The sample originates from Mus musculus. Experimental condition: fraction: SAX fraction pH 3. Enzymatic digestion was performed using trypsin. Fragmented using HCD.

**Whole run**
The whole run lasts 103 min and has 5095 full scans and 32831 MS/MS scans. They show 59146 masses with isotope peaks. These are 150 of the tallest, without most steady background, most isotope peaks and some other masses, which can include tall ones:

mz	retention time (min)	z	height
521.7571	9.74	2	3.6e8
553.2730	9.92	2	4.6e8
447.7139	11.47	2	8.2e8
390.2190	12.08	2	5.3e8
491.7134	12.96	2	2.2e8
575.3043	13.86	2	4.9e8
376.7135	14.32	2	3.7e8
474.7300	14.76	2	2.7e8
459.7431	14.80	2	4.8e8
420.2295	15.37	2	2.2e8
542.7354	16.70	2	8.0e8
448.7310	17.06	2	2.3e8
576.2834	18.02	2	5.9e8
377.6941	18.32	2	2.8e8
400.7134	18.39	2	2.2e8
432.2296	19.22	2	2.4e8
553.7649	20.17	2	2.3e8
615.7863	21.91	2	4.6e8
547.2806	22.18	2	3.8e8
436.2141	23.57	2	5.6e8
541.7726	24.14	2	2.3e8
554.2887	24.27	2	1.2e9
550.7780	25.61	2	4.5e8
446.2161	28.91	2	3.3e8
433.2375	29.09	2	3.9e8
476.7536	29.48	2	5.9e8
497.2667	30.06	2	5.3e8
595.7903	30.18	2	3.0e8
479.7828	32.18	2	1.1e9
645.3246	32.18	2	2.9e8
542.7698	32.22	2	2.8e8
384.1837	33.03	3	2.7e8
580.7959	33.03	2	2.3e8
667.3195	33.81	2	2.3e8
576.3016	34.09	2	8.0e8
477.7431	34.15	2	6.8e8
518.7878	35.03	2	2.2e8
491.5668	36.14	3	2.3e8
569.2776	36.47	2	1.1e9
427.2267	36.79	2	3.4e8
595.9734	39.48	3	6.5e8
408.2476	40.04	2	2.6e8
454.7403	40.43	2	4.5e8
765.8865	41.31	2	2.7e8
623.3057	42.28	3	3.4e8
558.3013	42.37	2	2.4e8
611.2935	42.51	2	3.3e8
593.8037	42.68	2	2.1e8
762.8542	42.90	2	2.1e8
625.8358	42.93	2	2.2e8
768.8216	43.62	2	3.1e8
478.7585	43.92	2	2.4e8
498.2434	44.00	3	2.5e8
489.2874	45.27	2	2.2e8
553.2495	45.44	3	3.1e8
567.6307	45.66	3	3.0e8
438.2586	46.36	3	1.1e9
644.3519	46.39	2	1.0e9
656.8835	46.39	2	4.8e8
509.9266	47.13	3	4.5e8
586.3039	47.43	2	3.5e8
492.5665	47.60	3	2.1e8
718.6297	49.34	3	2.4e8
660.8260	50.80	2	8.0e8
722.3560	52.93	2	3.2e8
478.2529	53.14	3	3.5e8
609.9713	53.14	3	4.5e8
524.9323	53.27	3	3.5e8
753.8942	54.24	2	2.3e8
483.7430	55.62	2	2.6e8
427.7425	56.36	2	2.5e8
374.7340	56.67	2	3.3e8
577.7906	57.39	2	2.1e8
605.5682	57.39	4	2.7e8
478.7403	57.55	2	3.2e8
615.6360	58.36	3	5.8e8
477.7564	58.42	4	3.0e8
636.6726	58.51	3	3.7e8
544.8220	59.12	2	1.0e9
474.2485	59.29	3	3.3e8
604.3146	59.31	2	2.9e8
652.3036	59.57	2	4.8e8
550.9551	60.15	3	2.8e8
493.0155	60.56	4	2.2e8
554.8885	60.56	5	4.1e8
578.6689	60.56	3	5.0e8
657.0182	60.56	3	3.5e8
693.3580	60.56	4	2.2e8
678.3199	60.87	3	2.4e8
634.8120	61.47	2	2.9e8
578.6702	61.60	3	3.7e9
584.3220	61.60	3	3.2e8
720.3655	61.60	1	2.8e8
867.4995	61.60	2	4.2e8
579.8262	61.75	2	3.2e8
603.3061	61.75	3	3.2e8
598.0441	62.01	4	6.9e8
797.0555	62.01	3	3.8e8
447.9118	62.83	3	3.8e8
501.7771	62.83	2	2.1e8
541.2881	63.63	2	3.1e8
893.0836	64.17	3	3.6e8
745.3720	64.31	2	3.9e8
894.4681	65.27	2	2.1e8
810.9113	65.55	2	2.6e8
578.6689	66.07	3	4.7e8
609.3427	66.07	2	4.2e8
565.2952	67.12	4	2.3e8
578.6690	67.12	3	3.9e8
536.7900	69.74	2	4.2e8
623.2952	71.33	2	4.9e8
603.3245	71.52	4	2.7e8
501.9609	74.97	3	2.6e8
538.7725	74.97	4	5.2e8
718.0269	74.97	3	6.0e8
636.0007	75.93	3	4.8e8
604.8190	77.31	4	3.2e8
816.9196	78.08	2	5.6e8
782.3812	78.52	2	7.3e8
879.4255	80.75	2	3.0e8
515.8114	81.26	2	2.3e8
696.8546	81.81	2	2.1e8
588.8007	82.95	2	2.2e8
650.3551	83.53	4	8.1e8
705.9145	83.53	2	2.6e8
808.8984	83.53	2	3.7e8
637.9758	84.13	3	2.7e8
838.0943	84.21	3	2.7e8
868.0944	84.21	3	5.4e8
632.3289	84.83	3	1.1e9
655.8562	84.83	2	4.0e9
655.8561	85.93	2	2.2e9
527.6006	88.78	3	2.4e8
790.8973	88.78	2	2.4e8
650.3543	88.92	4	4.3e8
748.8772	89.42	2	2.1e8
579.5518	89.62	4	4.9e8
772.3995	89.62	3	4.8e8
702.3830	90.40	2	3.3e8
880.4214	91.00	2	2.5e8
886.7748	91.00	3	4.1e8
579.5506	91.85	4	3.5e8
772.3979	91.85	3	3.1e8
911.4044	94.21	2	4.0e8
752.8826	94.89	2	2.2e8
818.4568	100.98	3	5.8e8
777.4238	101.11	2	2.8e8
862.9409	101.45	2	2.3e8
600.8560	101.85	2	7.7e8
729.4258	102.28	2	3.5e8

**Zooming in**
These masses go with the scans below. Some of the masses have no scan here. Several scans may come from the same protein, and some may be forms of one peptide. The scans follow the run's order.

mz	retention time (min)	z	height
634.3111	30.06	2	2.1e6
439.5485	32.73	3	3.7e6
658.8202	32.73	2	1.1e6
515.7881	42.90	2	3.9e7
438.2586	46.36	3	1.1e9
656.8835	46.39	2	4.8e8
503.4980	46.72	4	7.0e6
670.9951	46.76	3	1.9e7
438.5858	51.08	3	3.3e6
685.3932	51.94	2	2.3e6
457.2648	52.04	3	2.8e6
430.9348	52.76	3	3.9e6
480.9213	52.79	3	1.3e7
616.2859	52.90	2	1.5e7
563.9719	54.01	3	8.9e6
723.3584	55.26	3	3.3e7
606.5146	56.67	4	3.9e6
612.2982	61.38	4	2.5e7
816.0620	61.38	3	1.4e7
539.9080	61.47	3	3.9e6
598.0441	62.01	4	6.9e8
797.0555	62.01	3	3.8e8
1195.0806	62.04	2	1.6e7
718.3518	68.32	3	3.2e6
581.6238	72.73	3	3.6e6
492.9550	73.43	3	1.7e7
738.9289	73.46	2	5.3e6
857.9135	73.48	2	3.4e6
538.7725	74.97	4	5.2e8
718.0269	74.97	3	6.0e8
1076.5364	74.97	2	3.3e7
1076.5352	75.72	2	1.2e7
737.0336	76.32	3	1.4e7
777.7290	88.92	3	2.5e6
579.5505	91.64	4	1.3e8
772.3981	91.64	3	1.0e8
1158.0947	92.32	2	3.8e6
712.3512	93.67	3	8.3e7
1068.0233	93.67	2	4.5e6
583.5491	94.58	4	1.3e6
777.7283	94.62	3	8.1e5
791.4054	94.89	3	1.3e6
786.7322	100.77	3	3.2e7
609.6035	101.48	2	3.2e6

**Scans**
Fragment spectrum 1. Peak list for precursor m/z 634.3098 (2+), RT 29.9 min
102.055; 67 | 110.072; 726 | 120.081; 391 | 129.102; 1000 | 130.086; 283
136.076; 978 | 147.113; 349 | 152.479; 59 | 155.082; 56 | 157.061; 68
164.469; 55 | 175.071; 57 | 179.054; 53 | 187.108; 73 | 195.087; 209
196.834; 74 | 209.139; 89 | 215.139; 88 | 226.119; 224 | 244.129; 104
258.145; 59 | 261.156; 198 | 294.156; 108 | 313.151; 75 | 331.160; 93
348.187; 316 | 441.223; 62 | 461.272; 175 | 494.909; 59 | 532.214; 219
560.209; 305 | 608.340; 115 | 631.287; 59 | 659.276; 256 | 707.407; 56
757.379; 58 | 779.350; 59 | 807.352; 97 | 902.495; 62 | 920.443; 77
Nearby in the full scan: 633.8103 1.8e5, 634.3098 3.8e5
Peak assignments: 147.113 [y1], 261.156 [y2], 348.187 [y3], 461.272 [y4], 608.340 [y5], 707.407 [y6], 560.209 [b5], 659.276 [b6], 129.102 [y1-H2O], 130.086 [y1-NH3], 244.129 [y2-NH3], 331.160 [y3-NH3], 175.071 [a2], 532.214 [a5], 631.287 [a6], 195.087 [int. GH], 294.156 [int. GHV], 441.223 [int. GHVF], 110.072 [imm(H)], 120.081 [imm(F)], 136.076 [imm(Y)]
Assignment: DSYGHVFLSNK with an M+1 precursor - 0.99

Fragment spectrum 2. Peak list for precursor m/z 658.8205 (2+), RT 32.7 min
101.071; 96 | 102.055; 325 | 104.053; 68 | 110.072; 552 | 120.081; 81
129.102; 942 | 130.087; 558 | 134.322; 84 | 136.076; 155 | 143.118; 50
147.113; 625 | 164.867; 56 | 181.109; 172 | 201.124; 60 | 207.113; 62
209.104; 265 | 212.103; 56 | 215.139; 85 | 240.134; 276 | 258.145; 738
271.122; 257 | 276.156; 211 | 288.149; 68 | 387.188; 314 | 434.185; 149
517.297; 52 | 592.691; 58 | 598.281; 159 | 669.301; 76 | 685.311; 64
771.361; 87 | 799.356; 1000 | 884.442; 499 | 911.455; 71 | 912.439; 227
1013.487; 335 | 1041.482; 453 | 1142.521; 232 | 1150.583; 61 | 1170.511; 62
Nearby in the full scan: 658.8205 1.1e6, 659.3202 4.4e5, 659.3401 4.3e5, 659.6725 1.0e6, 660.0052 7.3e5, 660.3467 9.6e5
Peak assignments: 147.113 [y1], 276.156 [y2], 288.149 [b2], 598.281 [b4], 685.311 [b5], 799.356 [b6], 912.439 [b7], 1041.482 [b8], 129.102 [y1-H2O], 130.087 [y1-NH3], 258.145 [y2-H2O], 387.188 [y3-H2O], 271.122 [b2-NH3], 434.185 [b3-NH3], 771.361 [a6], 884.442 [a7], 1013.487 [a8], 102.055 [imm(E)], 104.053 [imm(M)], 120.081 [imm(F)], 136.076 [imm(Y)]
Assignment: MRYFSNIEEK - 0.99

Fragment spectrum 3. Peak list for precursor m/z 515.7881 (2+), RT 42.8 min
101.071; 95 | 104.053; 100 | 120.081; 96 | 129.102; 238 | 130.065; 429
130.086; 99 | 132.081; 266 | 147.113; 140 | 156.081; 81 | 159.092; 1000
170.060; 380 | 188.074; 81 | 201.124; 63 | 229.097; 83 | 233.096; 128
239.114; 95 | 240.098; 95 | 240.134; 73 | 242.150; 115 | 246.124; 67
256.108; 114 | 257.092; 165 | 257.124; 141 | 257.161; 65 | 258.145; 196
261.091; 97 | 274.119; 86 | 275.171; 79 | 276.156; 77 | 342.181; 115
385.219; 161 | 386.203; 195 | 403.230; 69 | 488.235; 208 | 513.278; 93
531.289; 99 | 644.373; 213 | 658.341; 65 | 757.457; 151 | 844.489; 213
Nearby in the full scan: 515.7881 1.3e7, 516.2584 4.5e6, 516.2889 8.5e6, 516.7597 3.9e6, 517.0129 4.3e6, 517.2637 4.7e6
Peak assignments: 147.113 [y1], 275.171 [y2], 403.230 [y3], 531.289 [y4], 644.373 [y5], 757.457 [y6], 844.489 [y7], 274.119 [b2], 129.102 [y1-H2O], 130.086 [y1-NH3], 257.161 [y2-H2O], 258.145 [y2-NH3], 385.219 [y3-H2O], 386.203 [y3-NH3], 513.278 [y4-H2O], 256.108 [b2-H2O], 246.124 [a2], 201.124 [int. SL], 242.150 [int. LQ], 257.124 [int. QQ], 101.071 [imm(Q)], 159.092 [imm(W)]
Assignment: WSLLQQQK - 0.99

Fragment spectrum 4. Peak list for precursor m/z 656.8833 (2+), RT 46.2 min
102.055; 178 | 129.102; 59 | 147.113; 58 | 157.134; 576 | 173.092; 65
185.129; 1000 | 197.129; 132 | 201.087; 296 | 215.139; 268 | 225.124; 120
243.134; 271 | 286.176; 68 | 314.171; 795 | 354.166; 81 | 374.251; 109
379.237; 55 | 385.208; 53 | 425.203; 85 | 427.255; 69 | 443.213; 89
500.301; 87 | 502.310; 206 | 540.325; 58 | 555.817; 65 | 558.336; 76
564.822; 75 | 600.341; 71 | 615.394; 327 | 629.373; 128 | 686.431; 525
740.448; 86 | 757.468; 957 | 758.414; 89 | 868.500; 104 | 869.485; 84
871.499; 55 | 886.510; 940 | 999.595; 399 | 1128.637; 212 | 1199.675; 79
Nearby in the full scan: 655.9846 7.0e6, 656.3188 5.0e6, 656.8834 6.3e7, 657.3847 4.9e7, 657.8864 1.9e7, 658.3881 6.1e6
Peak assignments: 147.113 [y1], 374.251 [y3], 502.310 [y4], 615.394 [y5], 686.431 [y6], 757.468 [y7], 379.237 [y7^2], 886.510 [y8], 999.595 [y9], 500.301 [y9^2], 1128.637 [y10], 564.822 [y10^2], 1199.675 [y11], 600.341 [y11^2], 185.129 [b2], 314.171 [b3], 427.255 [b4], 129.102 [y1-H2O], 740.448 [y7-NH3], 868.500 [y8-H2O], 869.485 [y8-NH3], 555.817 [y10-H2O^2], 157.134 [a2], 286.176 [a3], 173.092 [int. AE-CO], 201.087 [int. AE], 215.139 [int. EL-CO], 225.124 [int. EL-H2O], 243.134 [int. EL], 385.208 [int. LEAA], 443.213 [int. AELE], 102.055 [imm(E)]
Assignment: LAELEAALQRAK - 0.99

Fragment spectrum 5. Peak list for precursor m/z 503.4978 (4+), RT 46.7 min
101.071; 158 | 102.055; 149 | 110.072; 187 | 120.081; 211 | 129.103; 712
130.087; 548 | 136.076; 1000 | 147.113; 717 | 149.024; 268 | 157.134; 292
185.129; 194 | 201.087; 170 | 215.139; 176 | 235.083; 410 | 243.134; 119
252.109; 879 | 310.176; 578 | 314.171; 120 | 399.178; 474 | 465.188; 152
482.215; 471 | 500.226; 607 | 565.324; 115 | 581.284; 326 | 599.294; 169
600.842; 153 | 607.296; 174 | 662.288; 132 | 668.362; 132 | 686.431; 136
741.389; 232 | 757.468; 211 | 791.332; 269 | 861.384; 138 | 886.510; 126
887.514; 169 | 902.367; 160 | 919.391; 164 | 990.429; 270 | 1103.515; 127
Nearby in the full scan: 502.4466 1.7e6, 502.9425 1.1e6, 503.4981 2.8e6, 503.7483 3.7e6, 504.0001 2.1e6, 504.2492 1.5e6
Peak assignments: 147.113 [y1], 310.176 [y2], 607.296 [y9^2], 252.109 [b2], 399.178 [b3], 500.226 [b4], 599.294 [b5], 129.103 [y1-H2O], 130.087 [y1-NH3], 235.083 [b2-NH3], 482.215 [b4-H2O], 581.284 [b5-H2O], 215.139 [int. EI-CO], 243.134 [int. EI], 101.071 [imm(Q)], 102.055 [imm(E)], 110.072 [imm(H)], 120.081 [imm(F)], 136.076 [imm(Y)]
Assignment: NHFTVAQNERFDEIYK - 0.90

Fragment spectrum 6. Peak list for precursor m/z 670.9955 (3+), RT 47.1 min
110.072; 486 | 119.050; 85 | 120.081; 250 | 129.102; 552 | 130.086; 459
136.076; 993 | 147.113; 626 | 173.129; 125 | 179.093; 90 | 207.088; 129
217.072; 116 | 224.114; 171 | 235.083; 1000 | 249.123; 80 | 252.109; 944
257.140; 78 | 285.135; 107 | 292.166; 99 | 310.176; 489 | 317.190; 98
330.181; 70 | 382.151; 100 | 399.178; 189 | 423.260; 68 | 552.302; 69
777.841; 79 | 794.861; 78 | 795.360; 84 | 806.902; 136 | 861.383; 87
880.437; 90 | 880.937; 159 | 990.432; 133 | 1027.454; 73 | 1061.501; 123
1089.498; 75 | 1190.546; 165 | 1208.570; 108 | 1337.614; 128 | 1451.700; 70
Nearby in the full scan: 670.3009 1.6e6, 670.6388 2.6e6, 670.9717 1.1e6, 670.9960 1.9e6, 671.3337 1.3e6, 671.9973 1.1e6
Same neutral mass as scan 5, in a different charge state and at about the same time. The peaks in common include scan 5's b2, b3, y1 and y2.
Peak assignments: 147.113 [y1], 310.176 [y2], 423.260 [y3], 552.302 [y4], 806.902 [y13^2], 880.437 [y14^2], 252.109 [b2], 399.178 [b3], 794.861 [b13^2], 129.102 [y1-H2O], 130.086 [y1-NH3], 292.166 [y2-H2O], 235.083 [b2-NH3], 382.151 [b3-NH3], 224.114 [a2], 249.123 [int. FT], 257.140 [int. HF-CO], 285.135 [int. HF], 110.072 [imm(H)], 120.081 [imm(F)], 136.076 [imm(Y)], 795.360 [b13^2 iso1], 880.937 [y14^2 iso1]
Assignment: NHFTVAQNERFDEIYK - 0.90

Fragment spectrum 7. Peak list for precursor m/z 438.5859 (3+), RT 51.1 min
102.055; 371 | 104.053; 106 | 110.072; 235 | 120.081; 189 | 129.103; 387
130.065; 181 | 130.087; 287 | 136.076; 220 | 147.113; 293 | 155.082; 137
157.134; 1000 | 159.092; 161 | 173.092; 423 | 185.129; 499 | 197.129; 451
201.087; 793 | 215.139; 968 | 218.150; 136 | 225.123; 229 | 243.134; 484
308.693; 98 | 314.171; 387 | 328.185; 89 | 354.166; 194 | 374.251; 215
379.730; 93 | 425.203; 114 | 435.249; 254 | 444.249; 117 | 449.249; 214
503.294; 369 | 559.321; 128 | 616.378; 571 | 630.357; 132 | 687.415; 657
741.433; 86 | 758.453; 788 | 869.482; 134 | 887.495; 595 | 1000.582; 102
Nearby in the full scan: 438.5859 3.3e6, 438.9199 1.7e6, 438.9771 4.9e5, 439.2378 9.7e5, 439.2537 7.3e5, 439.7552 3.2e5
Relative to scan 4, the neutral mass is about 0.98 Da heavier. The peaks in common include that scan's b2, b3, y1 and y3. Shifted by that mass, divided by the ion's charge: scan 4's y4 to 503.294, y5 to 616.378, y6 to 687.415, y7 to 758.453, y7^2 to 379.730.
Peak assignments: 147.113 [y1], 218.150 [y2], 374.251 [y3], 503.294 [y4], 616.378 [y5], 308.693 [y5^2], 687.415 [y6], 758.453 [y7], 379.730 [y7^2], 887.495 [y8], 444.249 [y8^2], 1000.582 [y9], 185.129 [b2], 314.171 [b3], 129.103 [y1-H2O], 130.087 [y1-NH3], 741.433 [y7-NH3], 869.482 [y8-H2O], 435.249 [y8-H2O^2], 157.134 [a2], 173.092 [int. AE-CO], 201.087 [int. AE], 215.139 [int. EL-CO], 225.123 [int. EL-H2O], 243.134 [int. EL], 102.055 [imm(E)]
Assignment: LAELEAALQ(deam)RAK - 0.99

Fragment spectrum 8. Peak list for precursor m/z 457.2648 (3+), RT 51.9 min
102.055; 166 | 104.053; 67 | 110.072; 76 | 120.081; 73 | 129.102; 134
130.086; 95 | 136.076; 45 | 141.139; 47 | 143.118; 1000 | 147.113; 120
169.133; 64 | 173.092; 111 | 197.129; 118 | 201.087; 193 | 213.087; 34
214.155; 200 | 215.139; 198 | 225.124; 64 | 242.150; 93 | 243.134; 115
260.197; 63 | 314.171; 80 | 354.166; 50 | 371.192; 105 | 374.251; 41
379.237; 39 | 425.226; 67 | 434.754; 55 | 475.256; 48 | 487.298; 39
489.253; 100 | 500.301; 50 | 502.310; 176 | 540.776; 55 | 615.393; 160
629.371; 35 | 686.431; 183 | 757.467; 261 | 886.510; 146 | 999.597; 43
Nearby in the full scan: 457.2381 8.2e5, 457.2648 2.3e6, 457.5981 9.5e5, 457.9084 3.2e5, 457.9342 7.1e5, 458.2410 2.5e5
Compared with scan 4, the neutral mass is about 57.02 Da heavier. Recurring here: that scan's y4, y5, y6, y7, y7^2, y8, y9 and y9^2. Moved by the same mass: that scan's b2 to 242.150, b3 to 371.192.
Peak assignments: 147.113 [y1], 374.251 [y3], 502.310 [y4], 615.393 [y5], 686.431 [y6], 757.467 [y7], 379.237 [y7^2], 886.510 [y8], 999.597 [y9], 500.301 [y9^2], 242.150 [b2], 371.192 [b3], 129.102 [y1-H2O], 130.086 [y1-NH3], 434.754 [y8-H2O^2], 143.118 [a1], 214.155 [a2], 173.092 [int. AE-CO], 201.087 [int. AE], 215.139 [int. EL-CO], 225.124 [int. EL-H2O], 243.134 [int. EL], 314.171 [int. AEL], 102.055 [imm(E)]
Assignment: (cam)-LAELEAALQRAK - 0.65

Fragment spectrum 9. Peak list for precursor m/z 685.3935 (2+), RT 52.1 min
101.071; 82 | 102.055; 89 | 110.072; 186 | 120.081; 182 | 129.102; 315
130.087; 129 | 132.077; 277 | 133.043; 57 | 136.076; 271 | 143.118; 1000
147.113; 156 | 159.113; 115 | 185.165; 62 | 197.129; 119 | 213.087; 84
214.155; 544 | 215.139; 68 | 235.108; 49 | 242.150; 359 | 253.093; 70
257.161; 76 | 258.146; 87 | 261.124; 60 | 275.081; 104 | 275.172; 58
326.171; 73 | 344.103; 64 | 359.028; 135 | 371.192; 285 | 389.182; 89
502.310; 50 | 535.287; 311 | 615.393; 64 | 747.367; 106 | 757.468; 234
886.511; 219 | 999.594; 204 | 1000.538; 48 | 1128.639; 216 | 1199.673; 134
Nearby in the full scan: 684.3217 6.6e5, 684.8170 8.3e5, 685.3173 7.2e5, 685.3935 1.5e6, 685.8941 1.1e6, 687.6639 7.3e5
Compared with scan 4, the neutral mass is about 57.02 Da heavier. Shared peaks include scan 4's y1, y4, y5, y7, y8, y9, y10 and y11. Moved by the same mass: that scan's b2 to 242.150, b3 to 371.192.
Peak assignments: 147.113 [y1], 502.310 [y4], 615.393 [y5], 757.468 [y7], 886.511 [y8], 999.594 [y9], 1128.639 [y10], 1199.673 [y11], 242.150 [b2], 371.192 [b3], 129.102 [y1-H2O], 130.087 [y1-NH3], 143.118 [a1], 214.155 [a2], 101.071 [imm(Q)], 102.055 [imm(E)]
Assignment: (cam)-LAELEAALQRAK - 0.80

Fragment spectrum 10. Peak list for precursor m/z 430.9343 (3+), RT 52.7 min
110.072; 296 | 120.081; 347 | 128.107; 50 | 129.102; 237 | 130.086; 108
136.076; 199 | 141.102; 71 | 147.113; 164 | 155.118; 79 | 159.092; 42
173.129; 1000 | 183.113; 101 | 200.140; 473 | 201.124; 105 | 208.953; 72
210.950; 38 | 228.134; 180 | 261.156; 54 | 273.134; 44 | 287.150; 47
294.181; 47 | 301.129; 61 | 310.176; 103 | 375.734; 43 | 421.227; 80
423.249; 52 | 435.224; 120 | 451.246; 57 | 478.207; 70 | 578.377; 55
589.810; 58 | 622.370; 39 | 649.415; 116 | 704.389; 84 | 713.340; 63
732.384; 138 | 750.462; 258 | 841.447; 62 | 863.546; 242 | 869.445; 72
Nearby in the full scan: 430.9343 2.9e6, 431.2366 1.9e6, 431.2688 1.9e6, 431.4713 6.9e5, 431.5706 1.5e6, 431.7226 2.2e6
Peak assignments: 147.113 [y1], 578.377 [y4], 649.415 [y5], 750.462 [y6], 375.734 [y6^2], 863.546 [y7], 201.124 [b2], 129.102 [y1-H2O], 130.086 [y1-NH3], 183.113 [b2-H2O], 173.129 [a2], 200.140 [int. LN-CO], 228.134 [int. LN], 120.081 [imm(F)]
Assignment: SLNILTAFRKK - 0.99

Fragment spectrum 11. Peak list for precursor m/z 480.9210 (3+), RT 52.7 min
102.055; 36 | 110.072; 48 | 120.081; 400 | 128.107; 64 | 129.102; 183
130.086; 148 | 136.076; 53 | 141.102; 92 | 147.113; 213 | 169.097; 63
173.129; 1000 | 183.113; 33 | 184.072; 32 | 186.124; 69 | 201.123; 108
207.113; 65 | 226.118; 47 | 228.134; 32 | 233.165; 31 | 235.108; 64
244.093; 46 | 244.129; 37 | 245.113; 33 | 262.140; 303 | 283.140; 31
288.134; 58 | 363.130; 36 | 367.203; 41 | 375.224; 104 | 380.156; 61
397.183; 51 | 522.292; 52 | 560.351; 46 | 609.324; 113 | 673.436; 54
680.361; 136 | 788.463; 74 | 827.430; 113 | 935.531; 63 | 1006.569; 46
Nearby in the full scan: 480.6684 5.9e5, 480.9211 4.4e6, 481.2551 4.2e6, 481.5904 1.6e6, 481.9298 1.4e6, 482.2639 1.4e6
Peak assignments: 147.113 [y1], 262.140 [y2], 375.224 [y3], 522.292 [y4], 609.324 [y5], 680.361 [y6], 827.430 [y7], 201.123 [b2], 129.102 [y1-H2O], 130.086 [y1-NH3], 244.129 [y2-H2O], 245.113 [y2-NH3], 183.113 [b2-H2O], 173.129 [a2], 207.113 [int. SF-CO], 228.134 [int. LN], 235.108 [int. SF], 120.081 [imm(F)]
Assignment: SLNNK(cam)FASFIDK - 0.45; else (cam)-SLNNKFASFIDK - 0.30
Same sequence; the site is what is uncertain.

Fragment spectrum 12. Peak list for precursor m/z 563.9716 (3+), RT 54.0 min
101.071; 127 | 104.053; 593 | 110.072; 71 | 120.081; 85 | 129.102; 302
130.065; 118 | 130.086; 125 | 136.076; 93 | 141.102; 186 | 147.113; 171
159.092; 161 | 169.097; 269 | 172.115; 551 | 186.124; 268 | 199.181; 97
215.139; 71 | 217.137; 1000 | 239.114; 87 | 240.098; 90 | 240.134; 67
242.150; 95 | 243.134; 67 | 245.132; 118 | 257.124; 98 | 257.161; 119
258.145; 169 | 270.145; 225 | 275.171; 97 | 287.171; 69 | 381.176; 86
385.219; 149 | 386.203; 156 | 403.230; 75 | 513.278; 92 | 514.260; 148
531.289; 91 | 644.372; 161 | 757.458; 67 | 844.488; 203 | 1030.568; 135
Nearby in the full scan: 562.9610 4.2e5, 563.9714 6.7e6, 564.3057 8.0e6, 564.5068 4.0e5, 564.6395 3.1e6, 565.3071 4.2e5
Peak assignments: 147.113 [y1], 275.171 [y2], 403.230 [y3], 531.289 [y4], 644.372 [y5], 757.458 [y6], 844.488 [y7], 1030.568 [y8], 129.102 [y1-H2O], 130.086 [y1-NH3], 257.161 [y2-H2O], 258.145 [y2-NH3], 385.219 [y3-H2O], 386.203 [y3-NH3], 513.278 [y4-H2O], 514.260 [y4-NH3], 101.071 [imm(Q)], 104.053 [imm(M)], 159.092 [imm(W)]
Assignment: (cam)-MLETKWSLLQQQK - 0.35; else MLETK(cam)WSLLQQQK - 0.30; else MLE(cam)TKWSLLQQQK - 0.10
Same sequence; the site is what is uncertain.

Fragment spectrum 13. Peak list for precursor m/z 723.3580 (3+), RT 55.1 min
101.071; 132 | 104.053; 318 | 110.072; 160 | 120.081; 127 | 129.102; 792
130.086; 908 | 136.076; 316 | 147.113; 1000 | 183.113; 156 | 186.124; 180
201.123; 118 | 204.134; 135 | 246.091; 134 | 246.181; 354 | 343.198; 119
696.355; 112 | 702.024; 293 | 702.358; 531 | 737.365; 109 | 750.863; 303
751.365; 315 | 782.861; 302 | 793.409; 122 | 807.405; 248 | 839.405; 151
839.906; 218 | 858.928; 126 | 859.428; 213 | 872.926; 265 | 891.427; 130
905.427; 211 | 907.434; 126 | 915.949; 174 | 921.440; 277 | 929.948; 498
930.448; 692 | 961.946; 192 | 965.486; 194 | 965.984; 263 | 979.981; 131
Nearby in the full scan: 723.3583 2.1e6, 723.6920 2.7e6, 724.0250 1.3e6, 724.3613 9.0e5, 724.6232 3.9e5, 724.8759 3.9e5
Peak assignments: 147.113 [y1], 246.181 [y2], 782.861 [b12^2], 839.405 [b13^2], 961.946 [b15^2], 129.102 [y1-H2O], 130.086 [y1-NH3], 343.198 [y3-NH3], 101.071 [a1], 702.024 [p-CH4SO^3], 104.053 [imm(M)], 136.076 [imm(Y)], 702.358 [p-CH4SO^3 iso1], 839.906 [b13^2 iso1]
Assignment: QDM(ox)ARQLREYQELMNVK - 0.90

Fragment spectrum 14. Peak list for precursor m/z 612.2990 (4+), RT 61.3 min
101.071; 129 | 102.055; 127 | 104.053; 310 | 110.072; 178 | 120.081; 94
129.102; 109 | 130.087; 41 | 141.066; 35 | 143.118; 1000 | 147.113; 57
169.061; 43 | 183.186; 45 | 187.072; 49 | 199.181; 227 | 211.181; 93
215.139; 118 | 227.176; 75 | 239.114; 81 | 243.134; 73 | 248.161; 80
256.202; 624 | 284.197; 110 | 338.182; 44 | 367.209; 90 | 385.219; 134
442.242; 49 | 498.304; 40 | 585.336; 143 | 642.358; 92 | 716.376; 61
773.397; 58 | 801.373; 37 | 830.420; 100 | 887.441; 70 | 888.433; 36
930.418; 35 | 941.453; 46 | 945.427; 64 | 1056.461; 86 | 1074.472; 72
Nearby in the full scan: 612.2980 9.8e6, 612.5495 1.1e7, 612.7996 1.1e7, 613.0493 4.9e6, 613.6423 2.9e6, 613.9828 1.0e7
Peak assignments: 147.113 [y1], 248.161 [y2], 385.219 [y3], 498.304 [y4], 585.336 [y5], 716.376 [y6], 830.420 [y7], 284.197 [b2], 129.102 [y1-H2O], 130.087 [y1-NH3], 367.209 [y3-H2O], 941.453 [y8-NH3], 143.118 [a1], 256.202 [a2], 169.061 [int. EG-H2O], 187.072 [int. EG], 215.139 [int. LE-CO], 239.114 [int. HT], 243.134 [int. LE], 338.182 [int. SIH], 101.071 [imm(Q)], 102.055 [imm(E)], 104.053 [imm(M)], 110.072 [imm(H)]
Assignment: (cam)-LLEGEESRLESGMQNMSIHTK - 0.35

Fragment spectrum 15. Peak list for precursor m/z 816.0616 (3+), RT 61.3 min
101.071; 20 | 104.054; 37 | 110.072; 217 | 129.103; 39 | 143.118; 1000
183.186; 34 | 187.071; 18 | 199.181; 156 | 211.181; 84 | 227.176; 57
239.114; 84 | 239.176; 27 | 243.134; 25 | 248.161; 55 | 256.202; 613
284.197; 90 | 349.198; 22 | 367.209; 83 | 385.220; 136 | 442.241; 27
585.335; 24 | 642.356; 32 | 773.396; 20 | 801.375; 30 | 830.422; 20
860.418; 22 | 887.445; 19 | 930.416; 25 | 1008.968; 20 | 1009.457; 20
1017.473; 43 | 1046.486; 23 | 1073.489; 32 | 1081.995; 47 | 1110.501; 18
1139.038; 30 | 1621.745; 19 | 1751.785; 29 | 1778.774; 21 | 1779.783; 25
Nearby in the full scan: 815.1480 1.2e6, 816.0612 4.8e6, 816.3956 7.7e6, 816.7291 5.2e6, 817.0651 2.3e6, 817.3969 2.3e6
Peak assignments: 248.161 [y2], 385.220 [y3], 585.335 [y5], 830.422 [y7], 1017.473 [y18^2], 1081.995 [y19^2], 284.197 [b2], 129.103 [y1-H2O], 367.209 [y3-H2O], 1008.968 [y18-NH3^2], 1073.489 [y19-NH3^2], 143.118 [a1], 256.202 [a2], 187.071 [int. EG], 239.114 [int. HT], 243.134 [int. LE], 101.071 [imm(Q)], 104.054 [imm(M)], 110.072 [imm(H)]
Assignment: (cam)-LLEGEESRLESGMQNMSIHTK - 0.30

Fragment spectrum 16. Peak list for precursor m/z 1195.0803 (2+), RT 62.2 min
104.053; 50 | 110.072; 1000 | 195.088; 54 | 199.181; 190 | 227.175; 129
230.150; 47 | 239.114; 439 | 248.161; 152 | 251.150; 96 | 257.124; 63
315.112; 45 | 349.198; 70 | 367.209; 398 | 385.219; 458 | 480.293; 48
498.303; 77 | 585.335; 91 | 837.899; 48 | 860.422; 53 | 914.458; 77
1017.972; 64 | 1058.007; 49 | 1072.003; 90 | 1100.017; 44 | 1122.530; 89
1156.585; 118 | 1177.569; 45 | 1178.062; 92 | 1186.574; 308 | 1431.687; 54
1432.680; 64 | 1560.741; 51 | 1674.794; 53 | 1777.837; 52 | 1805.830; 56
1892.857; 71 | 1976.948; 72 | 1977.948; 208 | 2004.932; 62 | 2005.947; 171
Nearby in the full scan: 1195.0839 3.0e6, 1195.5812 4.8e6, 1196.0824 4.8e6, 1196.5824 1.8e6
Peak assignments: 248.161 [y2], 385.219 [y3], 498.303 [y4], 585.335 [y5], 227.175 [b2], 914.458 [b8], 1156.585 [b10], 1431.687 [b13], 2004.932 [b18], 230.150 [y2-H2O], 367.209 [y3-H2O], 480.293 [y4-H2O], 199.181 [a2], 1976.948 [a18], 1186.574 [p-NH3^2], 239.114 [int. HT], 251.150 [int. IH], 104.053 [imm(M)], 110.072 [imm(H)], 1432.680 [b13 iso1]
Assignment: LLEGEESRLESGMQNMSIHTK - 0.90

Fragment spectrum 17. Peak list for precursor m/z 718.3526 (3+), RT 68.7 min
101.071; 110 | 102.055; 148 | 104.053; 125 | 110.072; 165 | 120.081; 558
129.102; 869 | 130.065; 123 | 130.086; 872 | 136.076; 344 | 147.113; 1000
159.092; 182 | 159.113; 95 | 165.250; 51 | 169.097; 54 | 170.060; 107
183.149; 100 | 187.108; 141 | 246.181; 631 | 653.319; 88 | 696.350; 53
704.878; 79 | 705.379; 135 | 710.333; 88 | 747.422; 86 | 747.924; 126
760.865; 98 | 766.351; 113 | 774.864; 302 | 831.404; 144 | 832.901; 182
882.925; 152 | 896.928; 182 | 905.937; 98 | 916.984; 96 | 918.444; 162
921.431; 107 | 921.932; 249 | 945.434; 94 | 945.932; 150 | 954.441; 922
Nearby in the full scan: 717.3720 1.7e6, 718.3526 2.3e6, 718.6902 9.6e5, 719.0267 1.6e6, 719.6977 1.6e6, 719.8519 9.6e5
Against scan 13, this peptide measures about 15.02 Da lighter. Shared peaks include scan 13's y1 and y2. Shifted by that mass, divided by the ion's charge: scan 13's b15^2 to 954.441.
Peak assignments: 147.113 [y1], 246.181 [y2], 774.864 [b12^2], 831.404 [b13^2], 896.928 [b14^2], 954.441 [b15^2], 129.102 [y1-H2O], 130.086 [y1-NH3], 766.351 [b12-NH3^2], 945.434 [b15-H2O^2], 945.932 [b15-NH3^2], 101.071 [a1], 102.055 [imm(E)], 104.053 [imm(M)], 136.076 [imm(Y)]
Assignment: QDMARQLREYQELMN(deam)VK - 0.90

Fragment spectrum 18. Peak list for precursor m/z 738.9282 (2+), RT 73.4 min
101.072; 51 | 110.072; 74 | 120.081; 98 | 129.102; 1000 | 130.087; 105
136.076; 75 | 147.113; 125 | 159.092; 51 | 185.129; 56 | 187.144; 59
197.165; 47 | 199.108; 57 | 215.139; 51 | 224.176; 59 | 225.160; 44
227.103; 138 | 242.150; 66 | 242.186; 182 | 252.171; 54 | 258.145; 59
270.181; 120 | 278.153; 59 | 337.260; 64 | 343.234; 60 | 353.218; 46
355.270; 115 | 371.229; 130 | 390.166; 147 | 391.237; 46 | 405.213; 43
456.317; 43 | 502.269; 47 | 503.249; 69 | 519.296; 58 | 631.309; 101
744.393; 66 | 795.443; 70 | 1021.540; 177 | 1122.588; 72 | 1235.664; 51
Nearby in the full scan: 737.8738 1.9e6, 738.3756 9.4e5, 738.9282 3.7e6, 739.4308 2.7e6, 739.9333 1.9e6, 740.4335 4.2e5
Peak assignments: 147.113 [y1], 278.153 [y2], 391.237 [y3], 519.296 [y4], 795.443 [y6], 1021.540 [y8], 1122.588 [y9], 1235.664 [y10], 242.186 [b2], 355.270 [b3], 456.317 [b4], 129.102 [y1-H2O], 130.087 [y1-NH3], 502.269 [y4-NH3], 224.176 [b2-H2O], 225.160 [b2-NH3], 337.260 [b3-H2O], 343.234 [int. KLT], 390.166 [int. PEY], 405.213 [int. YLQ], 503.249 [int. PEYL], 631.309 [int. PEYLQ], 744.393 [int. PEYLQL], 101.072 [imm(Q)], 136.076 [imm(Y)]
Assignment: LKLTPEYLQLMK - 0.99

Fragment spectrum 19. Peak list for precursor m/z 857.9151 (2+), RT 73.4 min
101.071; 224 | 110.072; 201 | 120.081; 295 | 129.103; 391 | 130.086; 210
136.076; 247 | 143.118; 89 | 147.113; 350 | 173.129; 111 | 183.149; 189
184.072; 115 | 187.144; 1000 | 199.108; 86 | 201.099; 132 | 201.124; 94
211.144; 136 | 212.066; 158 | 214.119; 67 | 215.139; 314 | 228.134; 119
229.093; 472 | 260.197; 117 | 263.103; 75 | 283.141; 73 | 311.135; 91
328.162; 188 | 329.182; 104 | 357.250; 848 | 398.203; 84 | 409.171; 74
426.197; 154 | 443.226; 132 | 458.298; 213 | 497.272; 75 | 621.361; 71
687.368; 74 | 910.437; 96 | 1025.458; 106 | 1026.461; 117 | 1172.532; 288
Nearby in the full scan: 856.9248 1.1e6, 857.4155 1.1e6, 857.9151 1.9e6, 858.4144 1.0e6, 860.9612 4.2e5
Peak assignments: no ion series assigned
Assignment: unidentified

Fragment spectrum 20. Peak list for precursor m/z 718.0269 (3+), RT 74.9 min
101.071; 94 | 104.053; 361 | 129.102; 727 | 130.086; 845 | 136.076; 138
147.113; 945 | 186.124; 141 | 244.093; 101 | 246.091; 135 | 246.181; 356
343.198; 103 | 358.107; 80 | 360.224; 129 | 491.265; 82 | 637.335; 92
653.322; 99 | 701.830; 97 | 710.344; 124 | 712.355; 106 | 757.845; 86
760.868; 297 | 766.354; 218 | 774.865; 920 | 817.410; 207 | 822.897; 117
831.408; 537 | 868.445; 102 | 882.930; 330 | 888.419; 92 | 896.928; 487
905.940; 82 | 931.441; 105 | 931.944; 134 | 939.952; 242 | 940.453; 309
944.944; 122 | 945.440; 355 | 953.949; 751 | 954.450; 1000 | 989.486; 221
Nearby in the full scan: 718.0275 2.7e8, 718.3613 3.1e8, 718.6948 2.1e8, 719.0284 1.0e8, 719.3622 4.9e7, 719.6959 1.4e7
Relative to scan 17, this peptide measures about 0.98 Da lighter. Shared peaks include scan 17's b12^2, b13^2, b14^2, y1 and y2. Shifted by that mass, divided by the ion's charge: scan 17's b15^2 to 953.949.
Peak assignments: 147.113 [y1], 246.181 [y2], 360.224 [y3], 491.265 [y4], 244.093 [b2], 710.344 [b11^2], 774.865 [b12^2], 831.408 [b13^2], 896.928 [b14^2], 953.949 [b15^2], 129.102 [y1-H2O], 130.086 [y1-NH3], 343.198 [y3-NH3], 358.107 [b3-NH3], 701.830 [b11-NH3^2], 766.354 [b12-NH3^2], 822.897 [b13-NH3^2], 888.419 [b14-NH3^2], 944.944 [b15-H2O^2], 945.440 [b15-NH3^2], 101.071 [a1], 712.355 [p-NH3^3], 246.091 [int. MN], 104.053 [imm(M)], 136.076 [imm(Y)], 954.450 [b15^2 iso1]
Assignment: QDMARQLREYQELMNVK - 0.90

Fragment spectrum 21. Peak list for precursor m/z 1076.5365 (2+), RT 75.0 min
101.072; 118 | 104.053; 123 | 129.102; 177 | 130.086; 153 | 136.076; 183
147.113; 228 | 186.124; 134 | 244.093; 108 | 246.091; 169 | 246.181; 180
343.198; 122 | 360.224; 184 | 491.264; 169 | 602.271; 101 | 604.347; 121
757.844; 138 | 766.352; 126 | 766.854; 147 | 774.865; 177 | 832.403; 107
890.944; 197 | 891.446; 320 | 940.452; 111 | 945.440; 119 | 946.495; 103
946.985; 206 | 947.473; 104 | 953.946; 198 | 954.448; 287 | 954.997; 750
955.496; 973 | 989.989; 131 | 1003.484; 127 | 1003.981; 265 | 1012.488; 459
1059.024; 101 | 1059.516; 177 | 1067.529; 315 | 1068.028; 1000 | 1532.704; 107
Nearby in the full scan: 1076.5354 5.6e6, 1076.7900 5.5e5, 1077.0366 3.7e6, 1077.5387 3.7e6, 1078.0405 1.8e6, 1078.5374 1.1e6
The same neutral mass as scan 20, in a different charge state and at about the same time. Shared peaks include that scan's b2, b12^2, b15^2, y1, y2, y3 and y4.
Peak assignments: 147.113 [y1], 246.181 [y2], 360.224 [y3], 491.264 [y4], 604.347 [y5], 954.997 [y15^2], 244.093 [b2], 602.271 [b5], 774.865 [b12^2], 953.946 [b15^2], 1003.484 [b16^2], 129.102 [y1-H2O], 130.086 [y1-NH3], 343.198 [y3-NH3], 766.352 [b12-NH3^2], 945.440 [b15-NH3^2], 101.072 [a1], 1067.529 [p-H2O^2], 1068.028 [p-NH3^2], 246.091 [int. MN], 104.053 [imm(M)], 136.076 [imm(Y)], 766.854 [b12-NH3^2 iso1], 954.448 [b15^2 iso1], 955.496 [y15^2 iso1], 1003.981 [b16^2 iso1]
Assignment: QDMARQLREYQELMNVK - 0.99

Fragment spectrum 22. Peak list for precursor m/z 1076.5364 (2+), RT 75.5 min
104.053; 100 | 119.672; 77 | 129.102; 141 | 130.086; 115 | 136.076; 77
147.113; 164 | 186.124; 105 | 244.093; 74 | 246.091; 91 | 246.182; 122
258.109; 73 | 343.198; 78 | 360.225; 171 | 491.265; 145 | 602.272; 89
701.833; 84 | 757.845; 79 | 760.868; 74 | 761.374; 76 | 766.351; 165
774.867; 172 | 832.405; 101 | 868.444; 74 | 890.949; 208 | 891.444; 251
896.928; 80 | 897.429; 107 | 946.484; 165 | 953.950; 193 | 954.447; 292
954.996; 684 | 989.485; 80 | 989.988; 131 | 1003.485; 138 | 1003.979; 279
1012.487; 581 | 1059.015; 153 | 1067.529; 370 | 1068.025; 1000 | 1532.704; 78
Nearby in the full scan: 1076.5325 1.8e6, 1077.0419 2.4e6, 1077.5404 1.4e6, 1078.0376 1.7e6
The same precursor as scan 21. Recurring here: that scan's b12^2, b15^2, b16^2, y1, y2, y3, y4 and y15^2.
Peak assignments: 147.113 [y1], 246.182 [y2], 360.225 [y3], 491.265 [y4], 954.996 [y15^2], 244.093 [b2], 602.272 [b5], 774.867 [b12^2], 896.928 [b14^2], 953.950 [b15^2], 1003.485 [b16^2], 129.102 [y1-H2O], 130.086 [y1-NH3], 343.198 [y3-NH3], 946.484 [y15-NH3^2], 701.833 [b11-NH3^2], 766.351 [b12-NH3^2], 1067.529 [p-H2O^2], 1068.025 [p-NH3^2], 246.091 [int. MN], 258.109 [int. QE], 104.053 [imm(M)], 136.076 [imm(Y)], 897.429 [b14^2 iso1], 954.447 [b15^2 iso1], 1003.979 [b16^2 iso1]
Assignment: QDMARQLREYQELMNVK - 0.99

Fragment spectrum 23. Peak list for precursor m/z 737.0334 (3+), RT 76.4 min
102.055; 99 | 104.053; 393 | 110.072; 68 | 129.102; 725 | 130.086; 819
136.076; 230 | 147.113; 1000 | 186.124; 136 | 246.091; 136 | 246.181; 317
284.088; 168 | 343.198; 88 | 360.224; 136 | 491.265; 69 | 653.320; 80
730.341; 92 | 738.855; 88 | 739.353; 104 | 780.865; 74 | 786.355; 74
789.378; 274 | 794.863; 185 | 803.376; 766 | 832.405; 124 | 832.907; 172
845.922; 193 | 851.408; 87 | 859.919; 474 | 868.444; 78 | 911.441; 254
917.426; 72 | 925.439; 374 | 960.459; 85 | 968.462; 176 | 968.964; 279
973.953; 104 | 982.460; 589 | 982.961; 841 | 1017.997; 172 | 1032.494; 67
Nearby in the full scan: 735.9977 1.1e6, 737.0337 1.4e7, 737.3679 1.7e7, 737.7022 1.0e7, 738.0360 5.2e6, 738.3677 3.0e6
Peak assignments: 147.113 [y1], 246.181 [y2], 360.224 [y3], 491.265 [y4], 738.855 [b11^2], 803.376 [b12^2], 859.919 [b13^2], 925.439 [b14^2], 982.460 [b15^2], 129.102 [y1-H2O], 130.086 [y1-NH3], 343.198 [y3-NH3], 284.088 [b2-NH3], 730.341 [b11-NH3^2], 794.863 [b12-NH3^2], 851.408 [b13-NH3^2], 973.953 [b15-NH3^2], 246.091 [int. MN], 102.055 [imm(E)], 104.053 [imm(M)], 136.076 [imm(Y)], 739.353 [b11^2 iso1], 982.961 [b15^2 iso1]
Assignment: (cam)-QDMARQLREYQELMNVK - 0.30; else QD(cam)MARQLREYQELMNVK - 0.05
Same sequence; the site is what is uncertain.

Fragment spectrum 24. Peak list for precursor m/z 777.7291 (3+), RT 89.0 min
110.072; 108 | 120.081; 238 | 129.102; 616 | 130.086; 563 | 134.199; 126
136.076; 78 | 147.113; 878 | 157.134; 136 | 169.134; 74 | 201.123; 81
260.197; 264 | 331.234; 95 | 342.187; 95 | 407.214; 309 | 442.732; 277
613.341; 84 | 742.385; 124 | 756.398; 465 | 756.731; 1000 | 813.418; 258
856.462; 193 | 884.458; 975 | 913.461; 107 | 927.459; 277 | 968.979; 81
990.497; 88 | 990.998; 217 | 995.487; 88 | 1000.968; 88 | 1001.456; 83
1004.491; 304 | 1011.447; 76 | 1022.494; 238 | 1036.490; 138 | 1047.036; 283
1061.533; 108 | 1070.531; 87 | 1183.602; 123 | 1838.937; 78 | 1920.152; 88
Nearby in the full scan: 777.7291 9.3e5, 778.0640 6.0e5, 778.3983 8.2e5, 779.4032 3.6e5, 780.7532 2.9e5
Peak assignments: 147.113 [y1], 260.197 [y2], 331.234 [y3], 995.487 [y19^2], 342.187 [b3], 613.341 [b6], 742.385 [b7], 813.418 [b8], 407.214 [b8^2], 884.458 [b9], 442.732 [b9^2], 1183.602 [b12], 927.459 [b18^2], 1000.968 [b19^2], 1036.490 [b20^2], 129.102 [y1-H2O], 130.086 [y1-NH3], 856.462 [a9], 756.398 [p-CH4SO^3], 201.123 [int. SL], 756.731 [p-CH4SO^3 iso1]
Assignment: GQRASLEAAIADAEQRGEM(ox)AIK - 0.90

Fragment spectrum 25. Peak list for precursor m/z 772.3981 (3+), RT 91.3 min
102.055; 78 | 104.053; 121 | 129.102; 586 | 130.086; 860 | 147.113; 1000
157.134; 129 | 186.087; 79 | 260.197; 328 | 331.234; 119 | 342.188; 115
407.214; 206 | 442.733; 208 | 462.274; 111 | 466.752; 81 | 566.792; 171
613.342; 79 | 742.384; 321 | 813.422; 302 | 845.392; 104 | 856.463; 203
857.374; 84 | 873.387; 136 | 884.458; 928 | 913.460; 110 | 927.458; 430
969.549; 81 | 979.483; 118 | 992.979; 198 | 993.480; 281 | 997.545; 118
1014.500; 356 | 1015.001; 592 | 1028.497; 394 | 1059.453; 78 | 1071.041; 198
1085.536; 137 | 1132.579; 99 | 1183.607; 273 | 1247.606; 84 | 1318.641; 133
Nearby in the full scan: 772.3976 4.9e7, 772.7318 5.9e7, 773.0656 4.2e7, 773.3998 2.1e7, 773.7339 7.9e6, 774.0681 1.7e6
Compared with scan 24, the neutral mass is about 15.99 Da lighter. The peaks in common include scan 24's b8^2, b9, b9^2, b12, b18^2, y1, y2 and y3. Moved by the same mass, divided by the ion's charge: scan 24's b19^2 to 992.979, b20^2 to 1028.497.
Peak assignments: 147.113 [y1], 260.197 [y2], 331.234 [y3], 462.274 [y4], 466.752 [y8^2], 1132.579 [y10], 566.792 [y10^2], 1247.606 [y11], 1318.641 [y12], 186.087 [b2], 342.188 [b3], 613.342 [b6], 742.384 [b7], 813.422 [b8], 407.214 [b8^2], 884.458 [b9], 442.733 [b9^2], 997.545 [b10], 1183.607 [b12], 927.458 [b18^2], 992.979 [b19^2], 1028.497 [b20^2], 129.102 [y1-H2O], 130.086 [y1-NH3], 856.463 [a9], 969.549 [a10], 102.055 [imm(E)], 104.053 [imm(M)], 993.480 [b19^2 iso1]
Assignment: GQRASLEAAIADAEQRGEMAIK - 0.99

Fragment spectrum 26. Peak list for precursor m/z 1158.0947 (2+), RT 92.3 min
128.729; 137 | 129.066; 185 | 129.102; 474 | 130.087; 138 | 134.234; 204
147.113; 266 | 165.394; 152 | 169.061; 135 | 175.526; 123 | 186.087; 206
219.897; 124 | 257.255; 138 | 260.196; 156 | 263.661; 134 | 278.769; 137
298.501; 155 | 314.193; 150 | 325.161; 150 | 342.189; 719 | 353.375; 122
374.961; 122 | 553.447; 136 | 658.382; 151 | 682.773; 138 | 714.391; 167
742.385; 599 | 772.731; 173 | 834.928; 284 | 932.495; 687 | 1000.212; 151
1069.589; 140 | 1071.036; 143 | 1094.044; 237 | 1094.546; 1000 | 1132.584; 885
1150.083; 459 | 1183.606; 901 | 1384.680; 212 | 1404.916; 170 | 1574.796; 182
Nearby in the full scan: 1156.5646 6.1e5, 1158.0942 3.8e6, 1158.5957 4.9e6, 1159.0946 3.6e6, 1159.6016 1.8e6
Same neutral mass as scan 25, in a different charge state. Shared peaks include that scan's b2, b3, b7, b12, y1, y2 and y10.
Peak assignments: 147.113 [y1], 260.196 [y2], 932.495 [y8], 1132.584 [y10], 186.087 [b2], 342.189 [b3], 742.385 [b7], 1183.606 [b12], 129.102 [y1-H2O], 130.087 [y1-NH3], 169.061 [b2-NH3], 325.161 [b3-NH3], 314.193 [a3], 714.391 [a7]
Assignment: GQRASLEAAIADAEQRGEMAIK - 0.90

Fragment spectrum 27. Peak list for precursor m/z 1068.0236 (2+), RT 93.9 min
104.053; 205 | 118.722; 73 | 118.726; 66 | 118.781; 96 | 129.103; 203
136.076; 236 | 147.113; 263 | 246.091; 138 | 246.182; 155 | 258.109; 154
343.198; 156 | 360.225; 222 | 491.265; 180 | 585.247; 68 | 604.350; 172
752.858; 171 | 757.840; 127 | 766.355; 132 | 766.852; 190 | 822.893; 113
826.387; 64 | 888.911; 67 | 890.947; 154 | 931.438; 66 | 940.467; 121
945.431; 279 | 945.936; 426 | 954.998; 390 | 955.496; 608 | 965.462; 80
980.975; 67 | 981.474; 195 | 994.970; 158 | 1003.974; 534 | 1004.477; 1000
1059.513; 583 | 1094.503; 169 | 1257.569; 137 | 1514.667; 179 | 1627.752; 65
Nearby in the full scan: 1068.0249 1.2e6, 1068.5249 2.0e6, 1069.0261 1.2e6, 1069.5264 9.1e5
Against scan 22, the neutral mass is about 17.03 Da lighter. The peaks in common include that scan's y1, y2, y3, y4 and y15^2. Shifted by that mass, divided by the ion's charge: scan 22's b5 to 585.247, b12^2 to 766.355, b15^2 to 945.431, b16^2 to 994.970.
Peak assignments: 147.113 [y1], 246.182 [y2], 360.225 [y3], 491.265 [y4], 604.350 [y5], 954.998 [y15^2], 585.247 [b5], 826.387 [b7], 766.355 [b12^2], 822.893 [b13^2], 945.431 [b15^2], 994.970 [b16^2], 129.103 [y1-H2O], 343.198 [y3-NH3], 965.462 [b8-NH3], 1094.503 [b9-NH3], 1257.569 [b10-NH3], 1514.667 [b12-NH3], 757.840 [b12-NH3^2], 1627.752 [b13-NH3], 1059.513 [p-NH3^2], 246.091 [int. MN], 258.109 [int. QE], 104.053 [imm(M)], 136.076 [imm(Y)], 766.852 [b12^2 iso1], 945.936 [b15^2 iso1], 955.496 [y15^2 iso1]
Assignment: (pyro)-QDMARQLREYQELMNVK - 0.99

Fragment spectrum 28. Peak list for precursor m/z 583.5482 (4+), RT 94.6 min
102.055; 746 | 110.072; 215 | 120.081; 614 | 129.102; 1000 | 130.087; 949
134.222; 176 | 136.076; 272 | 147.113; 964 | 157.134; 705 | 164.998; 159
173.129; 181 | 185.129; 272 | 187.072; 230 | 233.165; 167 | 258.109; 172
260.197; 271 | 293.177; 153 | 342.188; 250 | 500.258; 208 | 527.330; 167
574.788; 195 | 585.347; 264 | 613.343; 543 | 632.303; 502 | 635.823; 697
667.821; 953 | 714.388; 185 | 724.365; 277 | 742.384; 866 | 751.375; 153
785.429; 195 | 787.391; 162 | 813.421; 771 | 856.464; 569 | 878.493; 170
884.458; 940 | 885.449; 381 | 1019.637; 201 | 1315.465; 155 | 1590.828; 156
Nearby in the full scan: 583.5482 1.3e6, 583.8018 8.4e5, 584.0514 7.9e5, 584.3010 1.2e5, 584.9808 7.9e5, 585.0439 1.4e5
The same neutral mass as scan 24, in a different charge state, but 6 min later. Recurring here: that scan's b3, b6, b7, b8, b9, y1 and y2.
Peak assignments: 147.113 [y1], 260.197 [y2], 574.788 [y10^2], 632.303 [y11^2], 667.821 [y12^2], 724.365 [y13^2], 342.188 [b3], 500.258 [b5], 613.343 [b6], 742.384 [b7], 813.421 [b8], 884.458 [b9], 129.102 [y1-H2O], 130.087 [y1-NH3], 635.823 [y12-CH4SO^2], 751.375 [y14-NH3^2], 585.347 [a6], 714.388 [a7], 785.429 [a8], 856.464 [a9], 157.134 [int. AI-CO], 185.129 [int. AI], 187.072 [int. AD], 258.109 [int. EQ], 102.055 [imm(E)]
Assignment: GQRASLEAAIADAEQRGEM(ox)AIK - 0.99

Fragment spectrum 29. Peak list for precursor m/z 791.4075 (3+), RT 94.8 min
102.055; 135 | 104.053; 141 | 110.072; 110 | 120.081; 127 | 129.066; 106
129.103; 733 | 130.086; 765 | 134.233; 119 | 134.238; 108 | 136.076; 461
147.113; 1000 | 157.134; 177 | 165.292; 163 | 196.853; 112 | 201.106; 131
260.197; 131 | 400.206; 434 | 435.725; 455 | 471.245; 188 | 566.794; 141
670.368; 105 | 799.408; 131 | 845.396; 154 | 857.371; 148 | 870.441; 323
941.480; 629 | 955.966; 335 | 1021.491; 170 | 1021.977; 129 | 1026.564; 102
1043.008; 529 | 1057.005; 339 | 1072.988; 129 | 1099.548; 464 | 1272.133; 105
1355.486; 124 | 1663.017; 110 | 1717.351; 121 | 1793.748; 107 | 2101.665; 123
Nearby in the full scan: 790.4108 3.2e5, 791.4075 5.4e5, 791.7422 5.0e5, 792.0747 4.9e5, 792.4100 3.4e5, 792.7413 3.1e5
Peak assignments: no ion series assigned
Assignment: no peptide assigned

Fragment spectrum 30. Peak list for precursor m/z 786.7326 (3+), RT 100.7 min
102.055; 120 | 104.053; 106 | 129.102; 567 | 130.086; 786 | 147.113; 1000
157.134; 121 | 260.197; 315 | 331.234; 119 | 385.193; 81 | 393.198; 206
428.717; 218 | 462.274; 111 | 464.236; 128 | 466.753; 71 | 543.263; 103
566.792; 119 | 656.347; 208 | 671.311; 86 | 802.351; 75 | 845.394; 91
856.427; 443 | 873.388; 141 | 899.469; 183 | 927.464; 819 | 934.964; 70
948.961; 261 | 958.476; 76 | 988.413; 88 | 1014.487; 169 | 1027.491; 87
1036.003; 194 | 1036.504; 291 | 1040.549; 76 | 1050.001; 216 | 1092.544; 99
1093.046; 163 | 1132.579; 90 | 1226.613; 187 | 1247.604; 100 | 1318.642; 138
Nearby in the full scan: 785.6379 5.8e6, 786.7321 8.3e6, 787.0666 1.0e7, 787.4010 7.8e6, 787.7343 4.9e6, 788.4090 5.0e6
Compared with scan 26, this peptide measures about 43.00 Da heavier. Recurring here: scan 26's y1, y2 and y10. Moved by the same mass: that scan's b3 to 385.193, b12 to 1226.613.
Peak assignments: 147.113 [y1], 260.197 [y2], 331.234 [y3], 462.274 [y4], 466.753 [y8^2], 1132.579 [y10], 566.792 [y10^2], 1247.604 [y11], 1318.642 [y12], 385.193 [b3], 543.263 [b5], 656.347 [b6], 393.198 [b7^2], 856.427 [b8], 428.717 [b8^2], 927.464 [b9], 464.236 [b9^2], 1040.549 [b10], 1226.613 [b12], 948.961 [b18^2], 1014.487 [b19^2], 1050.001 [b20^2], 129.102 [y1-H2O], 130.086 [y1-NH3], 899.469 [y17-H2O^2], 102.055 [imm(E)], 104.053 [imm(M)]
Assignment: (carb)-GQRASLEAAIADAEQRGEMAIK - 0.80

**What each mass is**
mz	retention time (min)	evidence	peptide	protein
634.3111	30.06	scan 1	DSYGHVFLSNK with an M+1 precursor	Heph
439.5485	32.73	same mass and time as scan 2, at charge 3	MRYFSNIEEK	Hscb
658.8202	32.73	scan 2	MRYFSNIEEK	Hscb
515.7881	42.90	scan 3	WSLLQQQK	Krt8 (or a close relative)
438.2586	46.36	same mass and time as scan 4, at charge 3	LAELEAALQRAK	Krt8 (or a close relative)
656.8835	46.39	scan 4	LAELEAALQRAK	Krt8 (or a close relative)
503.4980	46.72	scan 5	NHFTVAQNERFDEIYK	Sult1c2
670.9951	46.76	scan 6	NHFTVAQNERFDEIYK	Sult1c2
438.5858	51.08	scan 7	LAELEAALQ(deam)RAK	Krt8 (or a close relative)
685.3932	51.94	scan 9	(cam)-LAELEAALQRAK (uncertain)	Krt8 (or a close relative), if the peptide is right
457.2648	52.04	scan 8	(cam)-LAELEAALQRAK (uncertain)	Krt8 (or a close relative), if the peptide is right
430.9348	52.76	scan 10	SLNILTAFRKK	Erp29
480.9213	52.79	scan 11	SLNNK(cam)FASFIDK (only a guess)	Krt8 (or a close relative), if the peptide is right
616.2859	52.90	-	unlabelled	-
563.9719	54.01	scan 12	(cam)-MLETKWSLLQQQK (only a guess)	Krt8 (or a close relative), if the peptide is right
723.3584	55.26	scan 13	QDM(ox)ARQLREYQELMNVK	Krt8 (or a close relative)
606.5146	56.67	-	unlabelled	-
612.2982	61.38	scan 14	(cam)-LLEGEESRLESGMQNMSIHTK (only a guess)	Krt8 (or a close relative), if the peptide is right
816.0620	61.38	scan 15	(cam)-LLEGEESRLESGMQNMSIHTK (only a guess)	Krt8 (or a close relative), if the peptide is right
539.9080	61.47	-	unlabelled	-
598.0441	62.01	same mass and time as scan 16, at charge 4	LLEGEESRLESGMQNMSIHTK	Krt8 (or a close relative)
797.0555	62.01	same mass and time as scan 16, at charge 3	LLEGEESRLESGMQNMSIHTK	Krt8 (or a close relative)
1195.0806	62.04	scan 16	LLEGEESRLESGMQNMSIHTK	Krt8 (or a close relative)
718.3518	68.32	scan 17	QDMARQLREYQELMN(deam)VK	Krt8 (or a close relative)
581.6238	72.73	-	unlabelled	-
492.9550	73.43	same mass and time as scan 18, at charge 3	LKLTPEYLQLMK	Erlin2
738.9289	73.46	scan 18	LKLTPEYLQLMK	Erlin2
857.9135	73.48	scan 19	unlabelled	-
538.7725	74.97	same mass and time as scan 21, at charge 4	QDMARQLREYQELMNVK	Krt8 (or a close relative)
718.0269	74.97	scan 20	QDMARQLREYQELMNVK	Krt8 (or a close relative)
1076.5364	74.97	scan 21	QDMARQLREYQELMNVK	Krt8 (or a close relative)
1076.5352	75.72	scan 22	QDMARQLREYQELMNVK	Krt8 (or a close relative)
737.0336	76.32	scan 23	(cam)-QDMARQLREYQELMNVK (only a guess)	Krt8 (or a close relative), if the peptide is right
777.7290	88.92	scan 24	GQRASLEAAIADAEQRGEM(ox)AIK	Krt8 (or a close relative)
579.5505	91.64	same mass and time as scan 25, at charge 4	GQRASLEAAIADAEQRGEMAIK	Krt8 (or a close relative)
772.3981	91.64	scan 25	GQRASLEAAIADAEQRGEMAIK	Krt8 (or a close relative)
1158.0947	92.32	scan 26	GQRASLEAAIADAEQRGEMAIK	Krt8 (or a close relative)
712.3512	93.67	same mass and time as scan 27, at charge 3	(pyro)-QDMARQLREYQELMNVK	Krt8 (or a close relative)
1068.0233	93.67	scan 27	(pyro)-QDMARQLREYQELMNVK	Krt8 (or a close relative)
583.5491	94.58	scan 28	GQRASLEAAIADAEQRGEM(ox)AIK	Krt8 (or a close relative)
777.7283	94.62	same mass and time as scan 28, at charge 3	GQRASLEAAIADAEQRGEM(ox)AIK	Krt8 (or a close relative)
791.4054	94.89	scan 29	unlabelled	-
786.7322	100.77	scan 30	(carb)-GQRASLEAAIADAEQRGEMAIK (uncertain)	Krt8 (or a close relative), if the peptide is right
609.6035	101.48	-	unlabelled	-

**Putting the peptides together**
- Scans 3, 4, 7, 13, 16, 17, 20, 21, 22, 24, 25, 26, 27 and 28: 5 peptides of Keratin, type II cytoskeletal 8 (Krt8, P11679). These scans cover residues 129-136, 332-353, 359-387 and 400-420 of its 490 residues. 1 of the peptides could also come from a close relative. Scans 8, 9, 11, 12, 14, 15, 23 and 30 may belong here too.